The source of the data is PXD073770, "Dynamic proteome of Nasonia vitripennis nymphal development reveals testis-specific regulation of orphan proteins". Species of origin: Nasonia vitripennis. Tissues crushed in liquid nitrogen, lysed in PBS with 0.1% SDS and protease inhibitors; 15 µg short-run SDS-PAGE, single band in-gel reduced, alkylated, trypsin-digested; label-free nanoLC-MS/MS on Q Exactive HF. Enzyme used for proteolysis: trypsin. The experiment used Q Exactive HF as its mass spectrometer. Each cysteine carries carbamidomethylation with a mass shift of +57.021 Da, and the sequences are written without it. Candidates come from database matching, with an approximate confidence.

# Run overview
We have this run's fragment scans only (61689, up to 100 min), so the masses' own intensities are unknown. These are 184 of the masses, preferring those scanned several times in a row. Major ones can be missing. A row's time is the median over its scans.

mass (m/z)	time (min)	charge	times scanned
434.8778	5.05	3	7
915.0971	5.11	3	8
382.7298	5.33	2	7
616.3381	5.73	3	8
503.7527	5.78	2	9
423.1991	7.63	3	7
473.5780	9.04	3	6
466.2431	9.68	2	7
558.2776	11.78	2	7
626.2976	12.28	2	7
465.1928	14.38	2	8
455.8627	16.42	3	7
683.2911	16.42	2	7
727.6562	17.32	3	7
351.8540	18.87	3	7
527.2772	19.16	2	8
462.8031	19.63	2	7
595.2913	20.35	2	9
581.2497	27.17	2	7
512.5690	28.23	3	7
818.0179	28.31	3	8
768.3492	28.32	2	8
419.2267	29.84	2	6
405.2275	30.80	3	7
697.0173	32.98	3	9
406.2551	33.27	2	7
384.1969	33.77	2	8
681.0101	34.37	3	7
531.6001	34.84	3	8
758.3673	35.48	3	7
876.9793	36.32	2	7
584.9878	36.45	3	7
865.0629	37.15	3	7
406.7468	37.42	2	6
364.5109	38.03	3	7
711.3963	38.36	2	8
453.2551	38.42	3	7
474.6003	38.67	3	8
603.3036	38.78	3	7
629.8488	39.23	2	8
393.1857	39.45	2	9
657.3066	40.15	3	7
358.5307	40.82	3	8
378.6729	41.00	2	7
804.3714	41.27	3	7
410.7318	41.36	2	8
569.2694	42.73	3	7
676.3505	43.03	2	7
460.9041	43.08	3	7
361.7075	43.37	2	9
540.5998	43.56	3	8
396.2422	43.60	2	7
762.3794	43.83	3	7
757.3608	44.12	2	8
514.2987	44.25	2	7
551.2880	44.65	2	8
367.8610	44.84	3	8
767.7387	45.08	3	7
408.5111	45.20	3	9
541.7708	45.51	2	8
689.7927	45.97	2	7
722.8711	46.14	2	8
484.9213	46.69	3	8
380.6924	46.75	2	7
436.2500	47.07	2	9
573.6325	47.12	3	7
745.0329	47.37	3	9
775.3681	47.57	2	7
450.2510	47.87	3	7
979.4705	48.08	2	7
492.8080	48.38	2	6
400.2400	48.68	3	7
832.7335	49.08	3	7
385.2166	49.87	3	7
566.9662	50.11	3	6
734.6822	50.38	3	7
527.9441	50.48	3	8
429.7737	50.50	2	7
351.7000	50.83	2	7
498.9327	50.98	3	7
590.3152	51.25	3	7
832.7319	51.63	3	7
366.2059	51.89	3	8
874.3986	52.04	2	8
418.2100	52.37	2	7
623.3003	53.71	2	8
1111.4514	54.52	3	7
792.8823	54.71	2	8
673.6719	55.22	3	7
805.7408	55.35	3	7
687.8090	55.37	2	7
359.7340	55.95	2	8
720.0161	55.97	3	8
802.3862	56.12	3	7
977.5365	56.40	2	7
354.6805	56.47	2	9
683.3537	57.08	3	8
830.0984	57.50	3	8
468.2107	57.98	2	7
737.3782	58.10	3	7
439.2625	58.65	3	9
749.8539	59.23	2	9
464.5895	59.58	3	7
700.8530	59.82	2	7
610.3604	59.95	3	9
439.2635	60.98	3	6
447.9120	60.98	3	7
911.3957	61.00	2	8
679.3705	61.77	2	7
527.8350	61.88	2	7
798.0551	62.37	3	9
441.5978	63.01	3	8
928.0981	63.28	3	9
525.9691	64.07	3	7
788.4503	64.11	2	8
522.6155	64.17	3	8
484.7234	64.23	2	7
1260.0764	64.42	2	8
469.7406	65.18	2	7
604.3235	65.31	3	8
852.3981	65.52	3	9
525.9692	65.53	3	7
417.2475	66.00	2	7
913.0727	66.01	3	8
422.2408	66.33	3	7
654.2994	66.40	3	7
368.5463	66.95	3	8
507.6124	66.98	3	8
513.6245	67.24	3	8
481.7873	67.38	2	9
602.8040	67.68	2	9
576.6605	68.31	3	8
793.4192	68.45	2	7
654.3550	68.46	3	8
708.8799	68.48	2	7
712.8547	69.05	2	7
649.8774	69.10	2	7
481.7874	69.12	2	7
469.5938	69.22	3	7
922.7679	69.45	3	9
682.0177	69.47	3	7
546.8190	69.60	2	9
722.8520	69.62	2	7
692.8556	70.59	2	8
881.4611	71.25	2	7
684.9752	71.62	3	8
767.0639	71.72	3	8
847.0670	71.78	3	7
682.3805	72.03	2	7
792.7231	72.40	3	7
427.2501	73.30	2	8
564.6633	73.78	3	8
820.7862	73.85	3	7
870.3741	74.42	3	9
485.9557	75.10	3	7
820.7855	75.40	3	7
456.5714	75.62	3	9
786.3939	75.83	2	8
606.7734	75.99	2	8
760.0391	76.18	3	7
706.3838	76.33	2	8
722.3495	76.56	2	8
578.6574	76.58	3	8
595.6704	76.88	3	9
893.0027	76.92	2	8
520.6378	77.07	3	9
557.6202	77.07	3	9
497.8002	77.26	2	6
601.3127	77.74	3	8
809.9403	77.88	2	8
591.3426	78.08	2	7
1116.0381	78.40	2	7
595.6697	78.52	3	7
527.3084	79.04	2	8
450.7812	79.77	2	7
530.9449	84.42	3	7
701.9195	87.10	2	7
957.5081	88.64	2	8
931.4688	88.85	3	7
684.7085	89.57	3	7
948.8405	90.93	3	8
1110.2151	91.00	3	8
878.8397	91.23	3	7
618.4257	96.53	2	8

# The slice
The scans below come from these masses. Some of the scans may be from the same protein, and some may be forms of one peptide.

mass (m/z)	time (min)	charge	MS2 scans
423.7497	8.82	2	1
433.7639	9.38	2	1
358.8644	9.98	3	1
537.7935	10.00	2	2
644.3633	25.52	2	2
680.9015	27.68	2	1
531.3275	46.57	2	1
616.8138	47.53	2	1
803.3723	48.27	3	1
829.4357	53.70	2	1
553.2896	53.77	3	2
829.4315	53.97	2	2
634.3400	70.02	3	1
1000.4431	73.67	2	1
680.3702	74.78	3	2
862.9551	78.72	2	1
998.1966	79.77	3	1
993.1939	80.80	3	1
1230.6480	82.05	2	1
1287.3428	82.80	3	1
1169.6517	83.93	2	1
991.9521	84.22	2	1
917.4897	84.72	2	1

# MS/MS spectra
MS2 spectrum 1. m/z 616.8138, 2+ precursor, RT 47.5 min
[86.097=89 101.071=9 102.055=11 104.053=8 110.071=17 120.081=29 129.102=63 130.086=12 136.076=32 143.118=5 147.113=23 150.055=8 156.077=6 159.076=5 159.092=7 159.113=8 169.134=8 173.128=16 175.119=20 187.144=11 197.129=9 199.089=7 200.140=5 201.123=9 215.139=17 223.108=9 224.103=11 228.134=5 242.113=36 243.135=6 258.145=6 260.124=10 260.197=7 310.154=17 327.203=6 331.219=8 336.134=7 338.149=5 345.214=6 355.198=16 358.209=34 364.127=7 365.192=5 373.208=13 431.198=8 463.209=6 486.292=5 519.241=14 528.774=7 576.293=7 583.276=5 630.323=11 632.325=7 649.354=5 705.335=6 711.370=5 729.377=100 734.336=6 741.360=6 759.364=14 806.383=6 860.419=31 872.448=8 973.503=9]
Peak labels:
147.113 → y(1)
519.241 → y(5)
632.325 → y(6)
729.377 → y(7)
365.192 → y(7)++
860.419 → y(8)
973.503 → y(9)
159.076 → b(2)
260.124 → b(3)
373.208 → b(4)
129.102 → y(1)-H2O
130.086 → y(1)-NH3
258.145 → y(2)-H2O
711.370 → y(7)-H2O
528.774 → y(10)-H2O++
242.113 → b(3)-H2O
355.198 → b(4)-H2O
345.214 → a(4)
187.144 → internal TL-CO
197.129 → internal TL-H2O
215.139 → internal TL
228.134 → internal LGG
583.276 → internal PLGGEE
86.097 → immonium L/I
102.055 → immonium E
104.053 → immonium M
Candidate: ASTLMPLGGEEK
Confidence in the match: 99%
Protein: Malate dehydrogenase (A0A7M7TEE0)

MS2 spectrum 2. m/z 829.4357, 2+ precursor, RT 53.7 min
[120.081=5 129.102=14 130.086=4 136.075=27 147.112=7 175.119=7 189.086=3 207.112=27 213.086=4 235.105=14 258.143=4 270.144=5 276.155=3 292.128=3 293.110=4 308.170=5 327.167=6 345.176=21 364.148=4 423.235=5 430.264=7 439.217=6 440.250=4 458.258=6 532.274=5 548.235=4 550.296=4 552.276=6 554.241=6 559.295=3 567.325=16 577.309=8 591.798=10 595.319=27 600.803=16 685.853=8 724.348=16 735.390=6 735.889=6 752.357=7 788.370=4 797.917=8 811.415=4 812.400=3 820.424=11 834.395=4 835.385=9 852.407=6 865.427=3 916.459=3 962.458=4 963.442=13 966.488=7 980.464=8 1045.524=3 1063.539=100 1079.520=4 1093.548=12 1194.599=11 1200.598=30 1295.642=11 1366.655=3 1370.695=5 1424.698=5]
Peak labels:
175.119 → y(1)
423.235 → y(3)
552.276 → y(4)
752.357 → y(6)
966.488 → y(8)
1063.539 → y(9)
532.274 → y(9)++
1200.598 → y(10)
600.803 → y(10)++
1370.695 → y(12)
685.853 → y(12)++
735.390 → y(13)++
189.086 → b(2)
345.176 → b(4)
458.258 → b(5)
595.319 → b(6)
1045.524 → y(9)-H2O
591.798 → y(10)-H2O++
270.144 → b(3)-H2O
327.167 → b(4)-H2O
440.250 → b(5)-H2O
577.309 → b(6)-H2O
430.264 → a(5)
567.325 → a(6)
820.424 → precursor-H2O++
258.143 → internal TVG
308.170 → internal GIH
120.081 → immonium F
735.889 → y(13)++ isotope
Candidate: STVGIHPTIAEEFTR
Confidence in the match: 90%
Protein: thioredoxin-disulfide reductase (NADPH) (A0A7M7H1X1)

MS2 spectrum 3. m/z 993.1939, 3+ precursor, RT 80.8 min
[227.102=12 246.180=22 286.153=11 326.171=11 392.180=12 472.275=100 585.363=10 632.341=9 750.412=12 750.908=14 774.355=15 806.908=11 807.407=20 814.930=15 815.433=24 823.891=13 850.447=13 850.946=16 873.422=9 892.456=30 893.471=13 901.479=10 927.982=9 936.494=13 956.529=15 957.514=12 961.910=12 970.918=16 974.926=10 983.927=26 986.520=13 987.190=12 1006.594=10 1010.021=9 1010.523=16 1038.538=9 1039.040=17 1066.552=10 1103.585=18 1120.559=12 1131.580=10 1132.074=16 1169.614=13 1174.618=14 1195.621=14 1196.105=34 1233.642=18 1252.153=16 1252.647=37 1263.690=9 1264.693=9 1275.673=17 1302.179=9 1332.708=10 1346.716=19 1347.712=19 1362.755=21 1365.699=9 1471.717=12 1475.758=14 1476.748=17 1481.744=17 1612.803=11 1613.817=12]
Peak labels:
246.180 → y(2)
472.275 → y(4)
585.363 → y(5)
956.529 → y(8)
1103.585 → y(9)
1174.618 → y(10)
1275.673 → y(11)
1346.716 → y(12)
1475.758 → y(13)
1612.803 → y(14)
806.908 → y(14)++
1006.594 → b(9)
1263.690 → b(12)
632.341 → b(12)++
1362.755 → b(13)
750.412 → b(14)++
814.930 → b(15)++
850.447 → b(16)++
936.494 → b(18)++
1010.021 → b(19)++
1038.538 → b(20)++
1131.580 → b(21)++
1195.621 → b(22)++
1252.153 → b(23)++
892.456 → b(17)-NH3++
927.982 → b(18)-NH3++
986.520 → precursor-NH3+++
227.102 → internal PE
326.171 → internal PEV
750.908 → b(14)++ isotope
807.407 → y(14)++ isotope
815.433 → b(15)++ isotope
850.946 → b(16)++ isotope
1010.523 → b(19)++ isotope
1039.040 → b(20)++ isotope
1132.074 → b(21)++ isotope
1252.647 → b(23)++ isotope
1264.693 → b(12) isotope
1347.712 → y(12) isotope
1613.817 → y(14) isotope
Candidate: KLMHQAALLGEAVHEATAFGWQIPEVK as its M+3 isotope
Confidence in the match: 99%
Protein: thioredoxin-disulfide reductase (NADPH) (A0A7M7H1X1)

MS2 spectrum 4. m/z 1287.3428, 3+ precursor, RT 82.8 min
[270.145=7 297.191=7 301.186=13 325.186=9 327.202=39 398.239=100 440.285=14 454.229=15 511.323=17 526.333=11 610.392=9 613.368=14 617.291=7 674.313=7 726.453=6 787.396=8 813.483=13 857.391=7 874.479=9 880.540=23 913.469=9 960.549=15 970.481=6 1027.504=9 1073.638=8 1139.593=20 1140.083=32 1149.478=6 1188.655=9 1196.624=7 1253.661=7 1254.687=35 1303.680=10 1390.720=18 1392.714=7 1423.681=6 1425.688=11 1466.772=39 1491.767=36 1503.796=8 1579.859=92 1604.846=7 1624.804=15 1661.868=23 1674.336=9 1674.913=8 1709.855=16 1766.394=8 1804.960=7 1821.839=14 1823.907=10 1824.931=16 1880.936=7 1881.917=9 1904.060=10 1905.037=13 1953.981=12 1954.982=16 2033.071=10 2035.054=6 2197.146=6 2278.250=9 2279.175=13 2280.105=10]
Peak labels:
301.186 → y(3)
398.239 → y(4)
526.333 → y(5)
613.368 → y(6)
726.453 → y(7)
813.483 → y(8)
960.549 → y(9)
1073.638 → y(10)
1188.655 → y(11)
1303.680 → y(12)
1390.720 → y(13)
1491.767 → y(14)
1604.846 → y(15)
1661.868 → y(16)
1824.931 → y(17)
1953.981 → y(18)
1139.593 → y(22)++
327.202 → b(3)
440.285 → b(4)
511.323 → b(5)
610.392 → b(6)
880.540 → b(9)
1254.687 → b(12)
1466.772 → b(14)
1579.859 → b(15)
1804.960 → b(18)
1904.060 → b(19)
2033.071 → b(20)
2035.054 → y(19)-H2O
325.186 → internal PGAV
454.229 → internal PGAVE
617.291 → internal PGAVEY
1954.982 → y(18) isotope
Candidate: NVLIAVGGRPNYPDIPGAVEYGITSDDIFSLSKPPGK as its M+3 isotope
Confidence in the match: 99%
Protein: thioredoxin-disulfide reductase (NADPH) (A0A7M7H1X1)

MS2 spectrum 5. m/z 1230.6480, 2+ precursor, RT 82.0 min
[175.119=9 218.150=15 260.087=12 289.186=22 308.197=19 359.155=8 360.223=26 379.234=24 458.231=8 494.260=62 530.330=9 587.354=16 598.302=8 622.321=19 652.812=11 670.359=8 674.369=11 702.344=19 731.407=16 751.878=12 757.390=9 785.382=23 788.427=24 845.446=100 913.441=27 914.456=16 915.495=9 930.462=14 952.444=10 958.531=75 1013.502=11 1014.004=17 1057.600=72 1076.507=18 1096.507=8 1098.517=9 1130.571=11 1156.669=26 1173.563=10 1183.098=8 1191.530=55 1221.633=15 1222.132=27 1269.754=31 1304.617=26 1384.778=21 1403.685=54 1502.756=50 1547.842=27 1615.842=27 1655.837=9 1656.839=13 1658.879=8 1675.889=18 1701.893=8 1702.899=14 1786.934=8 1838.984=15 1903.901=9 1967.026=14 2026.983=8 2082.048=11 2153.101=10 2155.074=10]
Peak labels:
218.150 → y(2)
289.186 → y(3)
360.223 → y(4)
530.330 → y(6)
587.354 → y(7)
731.407 → y(9)
788.427 → y(10)
845.446 → y(11)
958.531 → y(12)
1057.600 → y(13)
1156.669 → y(14)
1269.754 → y(15)
1384.778 → y(16)
1547.842 → y(17)
1675.889 → y(18)
1838.984 → y(19)
1967.026 → y(20)
2082.048 → y(21)
2153.101 → y(22)
308.197 → b(3)
379.234 → b(4)
494.260 → b(5)
622.321 → b(6)
785.382 → b(7)
913.441 → b(8)
1076.507 → b(9)
1191.530 → b(10)
1304.617 → b(11)
1403.685 → b(12)
1502.756 → b(13)
1615.842 → b(14)
1658.879 → y(18)-NH3
1655.837 → b(15)-NH3
2155.074 → b(22)-NH3
757.390 → a(7)
1221.633 → precursor-H2O++
1222.132 → precursor-NH3++
1656.839 → b(15)-NH3 isotope
Candidate: PPIADQYQYDLVVLGGGSGGLAAAK
Confidence in the match: 99%
Protein: thioredoxin-disulfide reductase (NADPH) (A0A7M7H1X1)

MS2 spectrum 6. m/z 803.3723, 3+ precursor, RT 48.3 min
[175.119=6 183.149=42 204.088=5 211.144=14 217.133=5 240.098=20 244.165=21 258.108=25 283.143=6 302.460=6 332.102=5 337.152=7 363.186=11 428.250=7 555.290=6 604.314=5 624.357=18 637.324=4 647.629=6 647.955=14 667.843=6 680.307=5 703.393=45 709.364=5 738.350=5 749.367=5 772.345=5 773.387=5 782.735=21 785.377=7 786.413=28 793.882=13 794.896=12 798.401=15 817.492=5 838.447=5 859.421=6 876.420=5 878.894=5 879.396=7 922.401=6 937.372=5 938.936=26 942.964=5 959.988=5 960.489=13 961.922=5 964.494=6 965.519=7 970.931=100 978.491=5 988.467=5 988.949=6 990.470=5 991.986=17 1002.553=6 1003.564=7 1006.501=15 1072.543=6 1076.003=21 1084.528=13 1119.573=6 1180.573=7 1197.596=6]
Peak labels:
363.186 → y(3)
680.307 → y(6)
964.494 → y(9)
1180.573 → y(11)
878.894 → y(16)++
922.401 → y(17)++
970.931 → y(18)++
1076.003 → y(20)++
258.108 → b(2)
709.364 → b(7)
938.936 → y(18)-CH4SO++
961.922 → y(18)-H2O++
240.098 → b(2)-H2O
337.152 → b(3)-H2O
879.396 → y(16)++ isotope
Candidate: EQPIPSGWAM(ox)DTDGKVTTDSEK
Confidence in the match: 90%
Protein: Malate dehydrogenase (A0A7M7TEE0)

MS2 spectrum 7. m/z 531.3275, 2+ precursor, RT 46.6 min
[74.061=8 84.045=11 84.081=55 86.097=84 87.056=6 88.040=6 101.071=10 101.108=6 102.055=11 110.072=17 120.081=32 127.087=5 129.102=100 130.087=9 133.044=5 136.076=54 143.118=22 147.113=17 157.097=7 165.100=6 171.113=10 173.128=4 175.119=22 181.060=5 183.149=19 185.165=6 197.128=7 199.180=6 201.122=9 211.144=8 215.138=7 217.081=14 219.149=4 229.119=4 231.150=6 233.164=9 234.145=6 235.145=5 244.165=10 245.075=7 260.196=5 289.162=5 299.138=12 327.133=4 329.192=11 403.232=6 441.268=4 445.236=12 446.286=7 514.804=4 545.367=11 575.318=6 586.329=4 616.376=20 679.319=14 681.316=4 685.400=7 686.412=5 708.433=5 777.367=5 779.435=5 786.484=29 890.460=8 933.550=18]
Peak labels:
175.119 → y(1)
786.484 → y(8)
933.550 → y(9)
616.376 → b(6)
329.192 → y(3)-H2O
101.108 → a(1)
74.061 → immonium T
84.081 → immonium K-NH3
86.097 → immonium L/I
120.081 → immonium F
Candidate: KFGIGLVTAR
Confidence in the match: 90%
Protein: Malate dehydrogenase (A0A7M7TEE0)

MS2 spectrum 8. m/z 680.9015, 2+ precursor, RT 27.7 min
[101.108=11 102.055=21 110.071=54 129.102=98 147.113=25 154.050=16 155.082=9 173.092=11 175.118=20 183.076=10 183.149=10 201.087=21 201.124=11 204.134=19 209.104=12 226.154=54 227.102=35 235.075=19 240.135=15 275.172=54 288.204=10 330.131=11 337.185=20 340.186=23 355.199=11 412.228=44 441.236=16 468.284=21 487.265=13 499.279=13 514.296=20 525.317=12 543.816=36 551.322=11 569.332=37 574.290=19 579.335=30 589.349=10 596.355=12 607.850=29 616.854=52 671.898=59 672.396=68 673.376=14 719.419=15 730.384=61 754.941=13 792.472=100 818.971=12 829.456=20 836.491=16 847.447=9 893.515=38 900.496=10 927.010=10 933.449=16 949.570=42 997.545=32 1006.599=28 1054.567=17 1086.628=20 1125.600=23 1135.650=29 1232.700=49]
Peak labels:
147.113 → y(1)
204.134 → y(2)
275.172 → y(3)
412.228 → y(4)
525.317 → y(5)
596.355 → y(6)
792.472 → y(8)
893.515 → y(9)
1006.599 → y(10)
1135.650 → y(11)
1232.700 → y(12)
616.854 → y(12)++
226.154 → b(2)
355.199 → b(3)
468.284 → b(4)
569.332 → b(5)
836.491 → b(8)
949.570 → b(9)
1086.628 → b(10)
543.816 → b(10)++
579.335 → b(11)++
607.850 → b(12)++
129.102 → y(1)-H2O
337.185 → b(3)-H2O
551.322 → b(5)-H2O
101.108 → a(1)
671.898 → precursor-H2O++
672.396 → precursor-NH3++
209.104 → internal HA
227.102 → internal PE
340.186 → internal PEL
441.236 → internal PELT
589.349 → internal PVAIHA
102.055 → immonium E
110.071 → immonium H
Candidate: KPELTPVAIHAGK
Confidence in the match: 99%
Protein: thioredoxin-disulfide reductase (NADPH) (A0A7M7H1X1)
Further peaks fit a co-eluting peptide: SM(ox)AGPAVGVSPQSR (2+), giving y(1) 175.118, b(2) 235.075, y(4) 487.265, y(5) 574.290, y(7) 730.384, y(8) 829.456, y(9) 900.496, y(10) 997.545, y(11) 1054.567, y(12) 1125.600

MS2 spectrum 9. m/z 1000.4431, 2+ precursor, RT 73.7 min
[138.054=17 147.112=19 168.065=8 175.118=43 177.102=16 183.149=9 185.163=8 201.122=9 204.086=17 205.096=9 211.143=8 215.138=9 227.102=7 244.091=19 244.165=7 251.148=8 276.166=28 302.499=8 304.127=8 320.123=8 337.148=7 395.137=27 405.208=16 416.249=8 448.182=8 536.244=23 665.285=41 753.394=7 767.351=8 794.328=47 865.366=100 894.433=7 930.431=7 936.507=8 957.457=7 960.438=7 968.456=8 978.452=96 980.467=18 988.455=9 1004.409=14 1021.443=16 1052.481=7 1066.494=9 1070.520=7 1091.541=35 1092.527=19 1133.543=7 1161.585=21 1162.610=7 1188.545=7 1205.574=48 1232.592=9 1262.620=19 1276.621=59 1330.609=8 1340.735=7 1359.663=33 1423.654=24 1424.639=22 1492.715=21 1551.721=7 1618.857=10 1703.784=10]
Peak labels:
175.118 → y(1)
276.166 → y(2)
405.208 → y(3)
536.244 → y(4)
665.285 → y(5)
865.366 → y(7)
978.452 → y(8)
1091.541 → y(9)
1276.621 → y(11)
1423.654 → y(12)
1551.721 → y(13)
205.096 → b(2)
320.123 → b(3)
448.182 → b(4)
794.328 → b(7)
1021.443 → b(9)
1205.574 → b(11)
960.438 → y(8)-H2O
1359.663 → y(12)-CH4SO
767.351 → y(13)-H2O++
1004.409 → b(9)-NH3
1070.520 → b(10)-CH4SO
1188.545 → b(11)-NH3
177.102 → a(2)
244.091 → internal DQ
Candidate: GFDQQM(ox)ANIIAEEMETR as its M+1 isotope
Confidence in the match: 99%
Protein: thioredoxin-disulfide reductase (NADPH) (A0A7M7H1X1)

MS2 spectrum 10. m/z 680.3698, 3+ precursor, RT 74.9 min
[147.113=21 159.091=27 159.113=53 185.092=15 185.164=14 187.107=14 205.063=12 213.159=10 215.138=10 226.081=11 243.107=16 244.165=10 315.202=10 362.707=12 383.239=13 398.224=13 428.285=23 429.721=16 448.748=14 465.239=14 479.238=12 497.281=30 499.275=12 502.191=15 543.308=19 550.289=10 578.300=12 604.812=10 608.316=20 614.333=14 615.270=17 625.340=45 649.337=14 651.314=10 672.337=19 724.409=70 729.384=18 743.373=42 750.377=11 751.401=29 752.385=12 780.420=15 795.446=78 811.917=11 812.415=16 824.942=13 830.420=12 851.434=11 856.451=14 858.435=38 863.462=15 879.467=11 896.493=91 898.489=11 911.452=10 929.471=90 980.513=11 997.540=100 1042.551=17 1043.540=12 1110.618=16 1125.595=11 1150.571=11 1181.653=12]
Peak labels:
147.113 → y(1)
383.239 → y(3)
497.281 → y(4)
625.340 → y(5)
724.409 → y(6)
362.707 → y(6)++
795.446 → y(7)
398.224 → y(7)++
896.493 → y(8)
448.748 → y(8)++
997.540 → y(9)
499.275 → y(9)++
1110.618 → y(10)
1181.653 → y(11)
187.107 → b(2)
315.202 → b(3)
428.285 → b(4)
543.308 → b(5)
729.384 → b(6)
858.435 → b(7)
429.721 → b(7)++
929.471 → b(8)
465.239 → b(8)++
1042.551 → b(9)
608.316 → y(5)-NH3
879.467 → y(8)-NH3
980.513 → y(9)-NH3
911.452 → b(8)-H2O
1125.595 → b(10)-H2O
649.337 → b(12)-H2O++
159.113 → a(2)
215.138 → internal LT
243.107 → internal QN
479.238 → internal VQNH
502.191 → internal DWEA
159.091 → immonium W
Candidate: SVKIDWEALTTAVQNHVK
Confidence in the match: 99%
Protein: thioredoxin-disulfide reductase (NADPH) (A0A7M7H1X1)

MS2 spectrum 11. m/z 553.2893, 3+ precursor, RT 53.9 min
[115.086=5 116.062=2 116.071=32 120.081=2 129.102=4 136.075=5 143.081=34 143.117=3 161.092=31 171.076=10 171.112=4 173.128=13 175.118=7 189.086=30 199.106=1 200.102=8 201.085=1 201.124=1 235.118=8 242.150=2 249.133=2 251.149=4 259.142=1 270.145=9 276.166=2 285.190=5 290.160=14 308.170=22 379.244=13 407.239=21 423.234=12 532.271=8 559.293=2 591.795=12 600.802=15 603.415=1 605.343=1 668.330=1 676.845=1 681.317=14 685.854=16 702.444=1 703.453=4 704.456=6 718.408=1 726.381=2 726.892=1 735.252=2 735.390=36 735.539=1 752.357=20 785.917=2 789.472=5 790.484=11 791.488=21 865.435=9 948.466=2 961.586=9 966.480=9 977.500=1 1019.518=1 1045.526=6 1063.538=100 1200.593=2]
Same neutral mass as scan 2, at another charge and at about the same time. Recurring here: that scan's y(6), y(8), y(9), y(9)++, y(10), y(10)++, y(12)++ and y(13)++.
Peak labels:
175.118 → y(1)
276.166 → y(2)
423.234 → y(3)
681.317 → y(5)
752.357 → y(6)
865.435 → y(7)
966.480 → y(8)
1063.538 → y(9)
532.271 → y(9)++
1200.593 → y(10)
600.802 → y(10)++
685.854 → y(12)++
735.390 → y(13)++
785.917 → y(14)++
189.086 → b(2)
259.142 → y(2)-NH3
948.466 → y(8)-H2O
1045.526 → y(9)-H2O
591.795 → y(10)-H2O++
676.845 → y(12)-H2O++
726.381 → y(13)-H2O++
171.076 → b(2)-H2O
270.145 → b(3)-H2O
161.092 → a(2)
143.117 → internal GI-CO
171.112 → internal GI
173.128 → internal TV-CO
199.106 → internal PT
201.085 → internal AE
201.124 → internal TV
235.118 → internal HP
251.149 → internal IH
308.170 → internal GIH
407.239 → internal VGIH
120.081 → immonium F
Candidate: STVGIHPTIAEEFTR
Confidence in the match: 99%
Protein: thioredoxin-disulfide reductase (NADPH) (A0A7M7H1X1)

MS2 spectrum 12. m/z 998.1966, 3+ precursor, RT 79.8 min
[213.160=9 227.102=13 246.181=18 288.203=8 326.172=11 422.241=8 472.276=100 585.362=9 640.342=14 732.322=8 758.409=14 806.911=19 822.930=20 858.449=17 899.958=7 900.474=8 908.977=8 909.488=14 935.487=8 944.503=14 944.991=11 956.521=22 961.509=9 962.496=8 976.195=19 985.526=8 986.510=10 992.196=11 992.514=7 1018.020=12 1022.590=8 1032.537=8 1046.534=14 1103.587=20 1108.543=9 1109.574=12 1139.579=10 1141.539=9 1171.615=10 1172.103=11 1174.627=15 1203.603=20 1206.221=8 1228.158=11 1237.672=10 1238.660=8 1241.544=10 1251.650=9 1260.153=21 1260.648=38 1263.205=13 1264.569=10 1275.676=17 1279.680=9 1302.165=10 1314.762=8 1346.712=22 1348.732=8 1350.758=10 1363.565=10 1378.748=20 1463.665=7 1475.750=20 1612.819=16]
Peak labels:
246.181 → y(2)
472.276 → y(4)
585.362 → y(5)
956.521 → y(8)
1103.587 → y(9)
1174.627 → y(10)
1275.676 → y(11)
1346.712 → y(12)
1475.750 → y(13)
1612.819 → y(14)
806.911 → y(14)++
909.488 → b(8)
1022.590 → b(9)
1279.680 → b(12)
640.342 → b(12)++
1378.748 → b(13)
758.409 → b(14)++
822.930 → b(15)++
858.449 → b(16)++
908.977 → b(17)++
944.503 → b(18)++
1018.020 → b(19)++
1046.534 → b(20)++
1139.579 → b(21)++
1203.603 → b(22)++
1260.153 → b(23)++
1032.537 → y(19)-H2O++
899.958 → b(17)-H2O++
935.487 → b(18)-H2O++
1251.650 → b(23)-NH3++
1350.758 → a(13)
976.195 → precursor-CH4SO+++
227.102 → internal PE
326.172 → internal PEV
1260.648 → b(23)++ isotope
Candidate: KLM(ox)HQAALLGEAVHEATAFGWQIPEVK as its M+2 isotope
Confidence in the match: 98%
Protein: thioredoxin-disulfide reductase (NADPH) (A0A7M7H1X1)

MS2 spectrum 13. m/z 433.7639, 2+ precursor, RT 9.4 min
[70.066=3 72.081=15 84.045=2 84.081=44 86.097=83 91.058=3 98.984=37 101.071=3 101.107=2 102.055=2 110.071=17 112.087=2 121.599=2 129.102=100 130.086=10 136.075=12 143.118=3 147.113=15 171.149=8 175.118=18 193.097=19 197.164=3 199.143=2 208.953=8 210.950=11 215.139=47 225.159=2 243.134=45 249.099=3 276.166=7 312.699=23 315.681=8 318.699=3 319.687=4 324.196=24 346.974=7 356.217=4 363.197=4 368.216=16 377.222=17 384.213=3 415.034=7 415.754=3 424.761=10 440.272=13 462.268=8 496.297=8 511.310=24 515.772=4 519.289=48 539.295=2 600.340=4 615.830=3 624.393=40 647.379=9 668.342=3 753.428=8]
Peak labels:
147.113 → y(1)
440.272 → y(3)
511.310 → y(4)
624.393 → y(5)
312.699 → y(5)++
377.222 → y(6)++
243.134 → b(2)
356.217 → b(3)
129.102 → y(1)-H2O
130.086 → y(1)-NH3
368.216 → y(6)-H2O++
215.139 → a(2)
424.761 → precursor-H2O++
84.045 → immonium E-H2O
84.081 → immonium K-NH3
86.097 → immonium L/I
101.107 → immonium K
102.055 → immonium E
110.071 → immonium H
112.087 → immonium R-NH3
Candidate: IELAHRK
Confidence in the match: 99%
Protein: Malate dehydrogenase (A0A7M7TEE0)
Further peaks fit a co-eluting peptide: GYKGVTSR (2+), giving y(1) 175.118, y(3) 363.197, y(4) 462.268, y(5) 519.289, y(6) 647.379

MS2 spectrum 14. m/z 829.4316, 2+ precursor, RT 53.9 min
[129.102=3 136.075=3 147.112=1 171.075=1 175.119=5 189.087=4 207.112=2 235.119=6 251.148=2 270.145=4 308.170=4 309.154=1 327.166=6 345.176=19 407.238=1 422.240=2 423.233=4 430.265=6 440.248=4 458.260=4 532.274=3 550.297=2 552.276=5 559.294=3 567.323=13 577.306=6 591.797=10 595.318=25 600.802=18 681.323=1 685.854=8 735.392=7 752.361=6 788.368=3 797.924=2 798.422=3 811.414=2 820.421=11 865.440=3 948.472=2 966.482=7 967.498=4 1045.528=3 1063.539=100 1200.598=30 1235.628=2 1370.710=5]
Same neutral mass as scan 11, at another charge and at about the same time. Shared peaks include that scan's y(7), y(8), y(9), y(9)++, y(10), y(10)++, y(12)++ and y(13)++.
Peak labels:
175.119 → y(1)
423.233 → y(3)
552.276 → y(4)
681.323 → y(5)
752.361 → y(6)
865.440 → y(7)
966.482 → y(8)
1063.539 → y(9)
532.274 → y(9)++
1200.598 → y(10)
600.802 → y(10)++
1370.710 → y(12)
685.854 → y(12)++
735.392 → y(13)++
189.087 → b(2)
345.176 → b(4)
458.260 → b(5)
595.318 → b(6)
1235.628 → b(12)
948.472 → y(8)-H2O
1045.528 → y(9)-H2O
591.797 → y(10)-H2O++
171.075 → b(2)-H2O
270.145 → b(3)-H2O
327.166 → b(4)-H2O
440.248 → b(5)-H2O
577.306 → b(6)-H2O
430.265 → a(5)
567.323 → a(6)
820.421 → precursor-H2O++
235.119 → internal HP
251.148 → internal IH
308.170 → internal GIH
407.238 → internal VGIH
Candidate: STVGIHPTIAEEFTR
Confidence in the match: 99%
Protein: thioredoxin-disulfide reductase (NADPH) (A0A7M7H1X1)

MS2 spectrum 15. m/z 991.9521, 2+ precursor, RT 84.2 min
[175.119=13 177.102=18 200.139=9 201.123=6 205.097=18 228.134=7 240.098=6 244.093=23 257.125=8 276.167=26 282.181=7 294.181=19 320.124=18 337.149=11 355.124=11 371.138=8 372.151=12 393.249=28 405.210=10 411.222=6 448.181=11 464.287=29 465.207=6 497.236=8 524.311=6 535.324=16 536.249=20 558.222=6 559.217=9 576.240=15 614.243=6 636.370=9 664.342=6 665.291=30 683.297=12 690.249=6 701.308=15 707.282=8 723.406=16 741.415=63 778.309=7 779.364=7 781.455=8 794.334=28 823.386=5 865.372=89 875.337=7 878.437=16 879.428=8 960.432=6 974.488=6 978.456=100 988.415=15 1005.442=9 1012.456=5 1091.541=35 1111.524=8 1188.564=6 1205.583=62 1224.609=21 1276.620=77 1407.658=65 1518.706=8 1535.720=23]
Peak labels:
175.119 → y(1)
276.167 → y(2)
405.210 → y(3)
536.249 → y(4)
665.291 → y(5)
794.334 → y(6)
865.372 → y(7)
978.456 → y(8)
1091.541 → y(9)
1205.583 → y(10)
1276.620 → y(11)
1407.658 → y(12)
1535.720 → y(13)
205.097 → b(2)
320.124 → b(3)
448.181 → b(4)
576.240 → b(5)
707.282 → b(6)
1005.442 → b(9)
1188.564 → y(10)-NH3
823.386 → y(14)-H2O++
559.217 → b(5)-NH3
690.249 → b(6)-NH3
875.337 → b(8)-NH3
988.415 → b(9)-NH3
177.102 → a(2)
200.139 → internal NI-CO
228.134 → internal NI
244.093 → internal DQ
257.125 → internal QQ
372.151 → internal DQQ
Candidate: GFDQQMANIIAEEMETR
Confidence in the match: 99%
Protein: thioredoxin-disulfide reductase (NADPH) (A0A7M7H1X1)

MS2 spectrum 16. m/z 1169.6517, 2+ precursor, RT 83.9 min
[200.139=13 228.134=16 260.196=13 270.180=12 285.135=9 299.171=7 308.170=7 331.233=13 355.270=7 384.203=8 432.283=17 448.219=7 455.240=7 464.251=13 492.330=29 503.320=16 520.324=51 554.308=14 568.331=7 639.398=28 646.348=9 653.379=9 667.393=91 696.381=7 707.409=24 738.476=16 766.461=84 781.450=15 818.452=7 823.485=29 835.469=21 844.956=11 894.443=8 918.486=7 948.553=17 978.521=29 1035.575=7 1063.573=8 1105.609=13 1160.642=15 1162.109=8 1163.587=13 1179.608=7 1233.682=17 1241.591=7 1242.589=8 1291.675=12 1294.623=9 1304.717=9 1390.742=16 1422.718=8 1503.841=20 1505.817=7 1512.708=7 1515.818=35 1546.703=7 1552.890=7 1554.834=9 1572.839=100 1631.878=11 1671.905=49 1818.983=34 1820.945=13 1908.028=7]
Peak labels:
260.196 → y(2)
331.233 → y(3)
432.283 → y(4)
503.320 → y(5)
707.409 → y(7)
835.469 → y(8)
948.553 → y(9)
1233.682 → y(12)
1304.717 → y(13)
1515.818 → y(15)
1572.839 → y(16)
1671.905 → y(17)
1818.983 → y(18)
978.521 → y(19)++
1063.573 → y(21)++
270.180 → b(3)
520.324 → b(5)
667.393 → b(6)
766.461 → b(7)
823.485 → b(8)
1105.609 → b(11)
1291.675 → b(13)
646.348 → b(13)++
1390.742 → b(14)
1503.841 → b(15)
1631.878 → b(16)
844.956 → b(17)++
918.486 → b(18)++
818.452 → y(8)-NH3
1554.834 → y(16)-H2O
492.330 → a(5)
639.398 → a(6)
1160.642 → precursor-H2O++
285.135 → internal HF
299.171 → internal IQG
308.170 → internal GLH
384.203 → internal HFV
455.240 → internal GLHF
Candidate: VLGLHFVGPNAGEVIQGFATAIK
Confidence in the match: 99%
Protein: thioredoxin-disulfide reductase (NADPH) (A0A7M7H1X1)

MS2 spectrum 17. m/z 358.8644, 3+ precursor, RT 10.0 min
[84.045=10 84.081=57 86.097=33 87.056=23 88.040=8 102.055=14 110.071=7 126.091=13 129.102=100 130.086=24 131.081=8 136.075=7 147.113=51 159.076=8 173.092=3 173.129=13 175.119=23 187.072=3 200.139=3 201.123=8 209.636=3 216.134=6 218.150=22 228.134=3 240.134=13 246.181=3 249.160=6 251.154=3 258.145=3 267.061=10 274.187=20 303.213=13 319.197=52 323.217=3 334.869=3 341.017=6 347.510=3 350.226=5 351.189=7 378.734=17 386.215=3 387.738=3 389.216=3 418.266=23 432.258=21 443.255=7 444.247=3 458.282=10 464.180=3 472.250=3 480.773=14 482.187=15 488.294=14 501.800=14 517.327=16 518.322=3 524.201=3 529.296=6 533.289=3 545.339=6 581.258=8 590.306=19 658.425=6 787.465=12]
Peak labels:
147.113 → y(1)
218.150 → y(2)
319.197 → y(3)
418.266 → y(4)
209.636 → y(4)++
517.327 → y(5)
323.217 → y(6)++
387.738 → y(7)++
480.773 → y(9)++
129.102 → y(1)-H2O
130.086 → y(1)-NH3
200.139 → y(2)-H2O
201.123 → y(2)-NH3
378.734 → y(7)-H2O++
443.255 → y(8)-H2O++
472.250 → y(9)-NH3++
87.056 → a(1)
84.045 → immonium E-H2O
84.081 → immonium K-NH3
102.055 → immonium E
Candidate: NGEEKVVTAK
Confidence in the match: 99%
Protein: thioredoxin-disulfide reductase (NADPH) (A0A7M7H1X1)
Further peaks fit a co-eluting peptide: ASKELIEKR (3+), giving b(2) 159.076, y(1) 175.119, y(2) 303.213, y(3) 432.258, b(5) 529.296, y(4) 545.339, y(5) 658.425, y(6) 787.465

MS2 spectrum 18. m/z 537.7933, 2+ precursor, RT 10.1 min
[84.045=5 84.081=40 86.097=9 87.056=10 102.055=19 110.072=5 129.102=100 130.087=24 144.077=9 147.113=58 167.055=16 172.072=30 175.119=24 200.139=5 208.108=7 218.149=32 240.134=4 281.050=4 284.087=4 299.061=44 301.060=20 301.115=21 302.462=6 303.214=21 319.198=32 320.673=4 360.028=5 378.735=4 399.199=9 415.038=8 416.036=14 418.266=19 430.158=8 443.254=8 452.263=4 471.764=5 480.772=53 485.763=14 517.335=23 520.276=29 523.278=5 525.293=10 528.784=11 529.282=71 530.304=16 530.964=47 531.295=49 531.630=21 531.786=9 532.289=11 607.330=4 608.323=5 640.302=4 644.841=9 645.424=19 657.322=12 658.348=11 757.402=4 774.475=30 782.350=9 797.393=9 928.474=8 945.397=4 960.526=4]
Same neutral mass as scan 17, in a different charge state and at about the same time. The peaks in common include scan 17's y(1), y(2), y(3), y(4), y(5) and y(9)++.
Peak labels:
147.113 → y(1)
218.149 → y(2)
319.198 → y(3)
418.266 → y(4)
517.335 → y(5)
645.424 → y(6)
774.475 → y(7)
452.263 → y(8)++
960.526 → y(9)
480.772 → y(9)++
172.072 → b(2)
301.115 → b(3)
430.158 → b(4)
657.322 → b(6)
928.474 → b(9)
129.102 → y(1)-H2O
130.087 → y(1)-NH3
200.139 → y(2)-H2O
378.735 → y(7)-H2O++
443.254 → y(8)-H2O++
471.764 → y(9)-H2O++
284.087 → b(3)-NH3
640.302 → b(6)-NH3
87.056 → a(1)
144.077 → a(2)
528.784 → precursor-H2O++
529.282 → precursor-NH3++
84.045 → immonium E-H2O
84.081 → immonium K-NH3
102.055 → immonium E
Candidate: NGEEKVVTAK
Confidence in the match: 99%
Protein: thioredoxin-disulfide reductase (NADPH) (A0A7M7H1X1)

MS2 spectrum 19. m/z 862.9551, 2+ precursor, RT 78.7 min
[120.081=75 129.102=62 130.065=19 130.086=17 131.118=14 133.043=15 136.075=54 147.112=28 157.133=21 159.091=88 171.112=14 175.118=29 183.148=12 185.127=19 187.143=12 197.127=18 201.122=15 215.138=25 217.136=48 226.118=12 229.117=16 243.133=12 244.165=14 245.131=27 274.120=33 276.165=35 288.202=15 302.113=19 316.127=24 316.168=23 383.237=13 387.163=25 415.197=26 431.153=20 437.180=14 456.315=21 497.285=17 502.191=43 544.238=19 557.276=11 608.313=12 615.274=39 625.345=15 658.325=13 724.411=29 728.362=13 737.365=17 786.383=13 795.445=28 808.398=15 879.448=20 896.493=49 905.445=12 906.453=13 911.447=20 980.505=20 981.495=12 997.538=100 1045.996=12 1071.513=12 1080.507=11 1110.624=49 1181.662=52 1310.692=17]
Relative to scan 10, the neutral mass is about 314.19 Da lighter. Recurring here: that scan's y(4), y(5), y(6), y(7), y(8), y(9), y(10) and y(11). Shifted by that mass: scan 10's b(5) to 229.117 (b(2) here), b(6) to 415.197 (b(3) here), b(7) to 544.238 (b(4) here), b(8) to 615.274 (b(5) here), b(9) to 728.362 (b(6) here).
Peak labels:
147.112 → y(1)
383.237 → y(3)
497.285 → y(4)
625.345 → y(5)
724.411 → y(6)
795.445 → y(7)
896.493 → y(8)
997.538 → y(9)
1110.624 → y(10)
1181.662 → y(11)
1310.692 → y(12)
229.117 → b(2)
415.197 → b(3)
544.238 → b(4)
615.274 → b(5)
728.362 → b(6)
129.102 → y(1)-H2O
130.086 → y(1)-NH3
608.313 → y(5)-NH3
980.505 → y(9)-NH3
201.122 → a(2)
157.133 → internal AL-CO
171.112 → internal AV
185.127 → internal AL
187.143 → internal LT-CO
197.127 → internal LT-H2O
215.138 → internal LT
274.120 → internal DW-CO
302.113 → internal DW
316.127 → internal WE
387.163 → internal WEA
431.153 → internal DWE
502.191 → internal DWEA
159.091 → immonium W
Candidate: IDWEALTTAVQNHVK
Confidence in the match: 99%
Protein: thioredoxin-disulfide reductase (NADPH) (A0A7M7H1X1)

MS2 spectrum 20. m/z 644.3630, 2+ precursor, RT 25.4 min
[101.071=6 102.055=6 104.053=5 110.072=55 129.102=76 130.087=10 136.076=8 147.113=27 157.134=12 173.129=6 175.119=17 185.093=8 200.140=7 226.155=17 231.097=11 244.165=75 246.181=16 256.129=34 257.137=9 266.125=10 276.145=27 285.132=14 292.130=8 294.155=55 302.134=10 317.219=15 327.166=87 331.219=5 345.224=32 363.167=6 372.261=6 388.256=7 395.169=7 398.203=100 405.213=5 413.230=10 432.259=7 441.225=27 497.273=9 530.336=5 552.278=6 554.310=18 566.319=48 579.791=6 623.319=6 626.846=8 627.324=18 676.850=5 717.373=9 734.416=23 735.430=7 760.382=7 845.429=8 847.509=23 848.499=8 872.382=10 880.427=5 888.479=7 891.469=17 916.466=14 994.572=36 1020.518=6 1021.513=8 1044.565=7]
Peak labels:
147.113 → y(1)
244.165 → y(2)
372.261 → y(3)
734.416 → y(6)
847.509 → y(7)
994.572 → y(8)
566.319 → y(9)++
294.155 → b(3)
441.225 → b(4)
554.310 → b(5)
717.373 → b(6)
845.429 → b(7)
916.466 → b(8)
1044.565 → b(9)
130.087 → y(1)-NH3
226.155 → y(2)-H2O
276.145 → b(3)-H2O
129.102 → a(2)
413.230 → a(4)
200.140 → internal AK
257.137 → internal HF-CO
285.132 → internal HF
292.130 → internal YQ
363.167 → internal YQA
405.213 → internal IYQ
552.278 → internal FIYQ
101.071 → immonium Q
110.072 → immonium H
136.076 → immonium Y
Candidate: GVHFIYQAKPK
Confidence in the match: 99%
Protein: thioredoxin-disulfide reductase (NADPH) (A0A7M7H1X1)

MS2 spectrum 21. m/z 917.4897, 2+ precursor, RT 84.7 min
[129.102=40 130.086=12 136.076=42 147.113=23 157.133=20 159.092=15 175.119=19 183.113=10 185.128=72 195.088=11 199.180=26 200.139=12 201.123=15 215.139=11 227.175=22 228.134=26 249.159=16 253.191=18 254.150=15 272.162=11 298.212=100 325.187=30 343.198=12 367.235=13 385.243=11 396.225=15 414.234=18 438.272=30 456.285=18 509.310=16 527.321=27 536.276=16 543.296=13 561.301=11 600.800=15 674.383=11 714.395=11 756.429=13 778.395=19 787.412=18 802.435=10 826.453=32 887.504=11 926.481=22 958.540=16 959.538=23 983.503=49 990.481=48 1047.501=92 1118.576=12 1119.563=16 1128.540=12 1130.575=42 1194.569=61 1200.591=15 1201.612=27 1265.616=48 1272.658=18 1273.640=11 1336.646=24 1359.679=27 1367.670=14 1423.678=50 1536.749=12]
Peak labels:
147.113 → y(1)
536.276 → y(4)
778.395 → y(6)
990.481 → y(8)
1047.501 → y(9)
1194.569 → y(10)
1265.616 → y(11)
1336.646 → y(12)
1423.678 → y(13)
1536.749 → y(14)
185.128 → b(2)
298.212 → b(3)
129.102 → y(1)-H2O
130.086 → y(1)-NH3
926.481 → y(8)-CH4SO
983.503 → y(9)-CH4SO
1130.575 → y(10)-CH4SO
1201.612 → y(11)-CH4SO
1359.679 → y(13)-CH4SO
157.133 → a(2)
254.150 → internal ISA-H2O
272.162 → internal ISA
343.198 → internal ISAA
385.243 → internal LISA
Candidate: ALLISAAFGPDLEM(ox)ELK
Confidence in the match: 99%
Protein: Serpin domain-containing protein (A0A7M7R2F4)

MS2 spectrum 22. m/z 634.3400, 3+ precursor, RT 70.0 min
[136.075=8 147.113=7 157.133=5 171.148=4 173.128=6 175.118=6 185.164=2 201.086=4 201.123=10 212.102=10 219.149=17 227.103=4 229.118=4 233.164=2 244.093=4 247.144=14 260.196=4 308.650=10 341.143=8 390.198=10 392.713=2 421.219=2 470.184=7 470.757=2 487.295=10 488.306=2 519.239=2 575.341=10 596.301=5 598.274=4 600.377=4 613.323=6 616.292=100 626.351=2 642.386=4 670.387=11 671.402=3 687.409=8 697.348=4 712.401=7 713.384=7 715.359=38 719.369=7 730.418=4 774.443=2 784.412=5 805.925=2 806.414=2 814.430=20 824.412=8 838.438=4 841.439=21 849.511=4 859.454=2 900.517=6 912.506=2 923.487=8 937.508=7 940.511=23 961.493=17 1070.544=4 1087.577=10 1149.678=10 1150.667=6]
Peak labels:
147.113 → y(1)
390.198 → y(3)
519.239 → y(4)
616.292 → y(5)
308.650 → y(5)++
715.359 → y(6)
814.430 → y(7)
961.493 → y(8)
229.118 → b(2)
713.384 → b(6)
784.412 → b(7)
392.713 → b(7)++
841.439 → b(8)
421.219 → b(8)++
940.511 → b(9)
470.757 → b(9)++
1087.577 → b(10)
697.348 → y(6)-H2O
824.412 → b(8)-NH3
923.487 → b(9)-NH3
1070.544 → b(10)-NH3
201.123 → a(2)
219.149 → internal VF-CO
227.103 → internal PE
244.093 → internal EN
247.144 → internal VF
341.143 → internal PEN
470.184 → internal PENE
Candidate: DLKLENAGVFVVPENEK
Confidence in the match: 99%
Protein: thioredoxin-disulfide reductase (NADPH) (A0A7M7H1X1)

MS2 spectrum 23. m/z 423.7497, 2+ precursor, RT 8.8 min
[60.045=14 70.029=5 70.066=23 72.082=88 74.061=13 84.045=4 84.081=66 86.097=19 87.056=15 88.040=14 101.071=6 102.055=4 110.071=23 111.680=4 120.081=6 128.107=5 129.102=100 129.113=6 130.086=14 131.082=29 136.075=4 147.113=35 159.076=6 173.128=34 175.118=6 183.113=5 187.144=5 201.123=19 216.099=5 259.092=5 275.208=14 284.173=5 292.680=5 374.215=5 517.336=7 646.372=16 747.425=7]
Peak labels:
147.113 → y(1)
275.208 → y(2)
517.336 → y(4)
646.372 → y(5)
747.425 → y(6)
374.215 → y(6)++
201.123 → b(2)
129.102 → y(1)-H2O
130.086 → y(1)-NH3
183.113 → b(2)-H2O
173.128 → a(2)
259.092 → internal EE
72.082 → immonium V
74.061 → immonium T
84.045 → immonium E-H2O
84.081 → immonium K-NH3
86.097 → immonium L/I
102.055 → immonium E
Candidate: VTEEIKK
Confidence in the match: 99%
Protein: Nuclear transcription factor Y subunit gamma (A0A7M7HB93)

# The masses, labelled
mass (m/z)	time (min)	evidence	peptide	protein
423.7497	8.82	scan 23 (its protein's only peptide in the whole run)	VTEEIKK	Nuclear transcription factor Y subunit gamma (A0A7M7HB93) (rests on one peptide)
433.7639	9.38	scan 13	IELAHRK	Malate dehydrogenase (A0A7M7TEE0)
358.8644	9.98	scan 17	NGEEKVVTAK	thioredoxin-disulfide reductase (NADPH) (A0A7M7H1X1)
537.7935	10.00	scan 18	NGEEKVVTAK	thioredoxin-disulfide reductase (NADPH) (A0A7M7H1X1)
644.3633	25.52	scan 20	GVHFIYQAKPK	thioredoxin-disulfide reductase (NADPH) (A0A7M7H1X1)
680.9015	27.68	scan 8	KPELTPVAIHAGK	thioredoxin-disulfide reductase (NADPH) (A0A7M7H1X1)
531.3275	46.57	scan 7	KFGIGLVTAR	Malate dehydrogenase (A0A7M7TEE0)
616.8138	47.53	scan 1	ASTLMPLGGEEK	Malate dehydrogenase (A0A7M7TEE0)
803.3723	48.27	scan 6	EQPIPSGWAM(ox)DTDGKVTTDSEK	Malate dehydrogenase (A0A7M7TEE0)
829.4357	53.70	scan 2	STVGIHPTIAEEFTR	thioredoxin-disulfide reductase (NADPH) (A0A7M7H1X1)
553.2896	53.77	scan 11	STVGIHPTIAEEFTR	thioredoxin-disulfide reductase (NADPH) (A0A7M7H1X1)
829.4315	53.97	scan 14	STVGIHPTIAEEFTR	thioredoxin-disulfide reductase (NADPH) (A0A7M7H1X1)
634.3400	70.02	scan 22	DLKLENAGVFVVPENEK	thioredoxin-disulfide reductase (NADPH) (A0A7M7H1X1)
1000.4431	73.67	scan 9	GFDQQM(ox)ANIIAEEMETR as its M+1 isotope	thioredoxin-disulfide reductase (NADPH) (A0A7M7H1X1)
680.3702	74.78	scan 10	SVKIDWEALTTAVQNHVK	thioredoxin-disulfide reductase (NADPH) (A0A7M7H1X1)
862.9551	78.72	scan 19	IDWEALTTAVQNHVK	thioredoxin-disulfide reductase (NADPH) (A0A7M7H1X1)
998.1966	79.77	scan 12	KLM(ox)HQAALLGEAVHEATAFGWQIPEVK as its M+2 isotope	thioredoxin-disulfide reductase (NADPH) (A0A7M7H1X1)
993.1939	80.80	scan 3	KLMHQAALLGEAVHEATAFGWQIPEVK as its M+3 isotope	thioredoxin-disulfide reductase (NADPH) (A0A7M7H1X1)
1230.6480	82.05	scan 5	PPIADQYQYDLVVLGGGSGGLAAAK	thioredoxin-disulfide reductase (NADPH) (A0A7M7H1X1)
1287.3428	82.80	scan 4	NVLIAVGGRPNYPDIPGAVEYGITSDDIFSLSKPPGK as its M+3 isotope	thioredoxin-disulfide reductase (NADPH) (A0A7M7H1X1)
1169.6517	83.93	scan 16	VLGLHFVGPNAGEVIQGFATAIK	thioredoxin-disulfide reductase (NADPH) (A0A7M7H1X1)
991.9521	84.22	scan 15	GFDQQMANIIAEEMETR	thioredoxin-disulfide reductase (NADPH) (A0A7M7H1X1)
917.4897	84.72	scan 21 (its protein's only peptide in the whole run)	ALLISAAFGPDLEM(ox)ELK	Serpin domain-containing protein (A0A7M7R2F4) (rests on one peptide)

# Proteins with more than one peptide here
- Scans 1, 6, 7 and 13: 4 peptides of Malate dehydrogenase (A0A7M7TEE0). These scans cover residues 159-168, 241-269 and 273-284 of its 412 residues.
- Scans 2, 3, 4, 5, 8, 9, 10, 11, 12, 14, 15, 16, 17, 18, 19, 20 and 22: 12 peptides of thioredoxin-disulfide reductase (NADPH) (A0A7M7H1X1). These scans cover residues 2-26, 65-109, 145-191, 226-253, 294-310, 333-345, 429-451 and 461-475 of its 493 residues.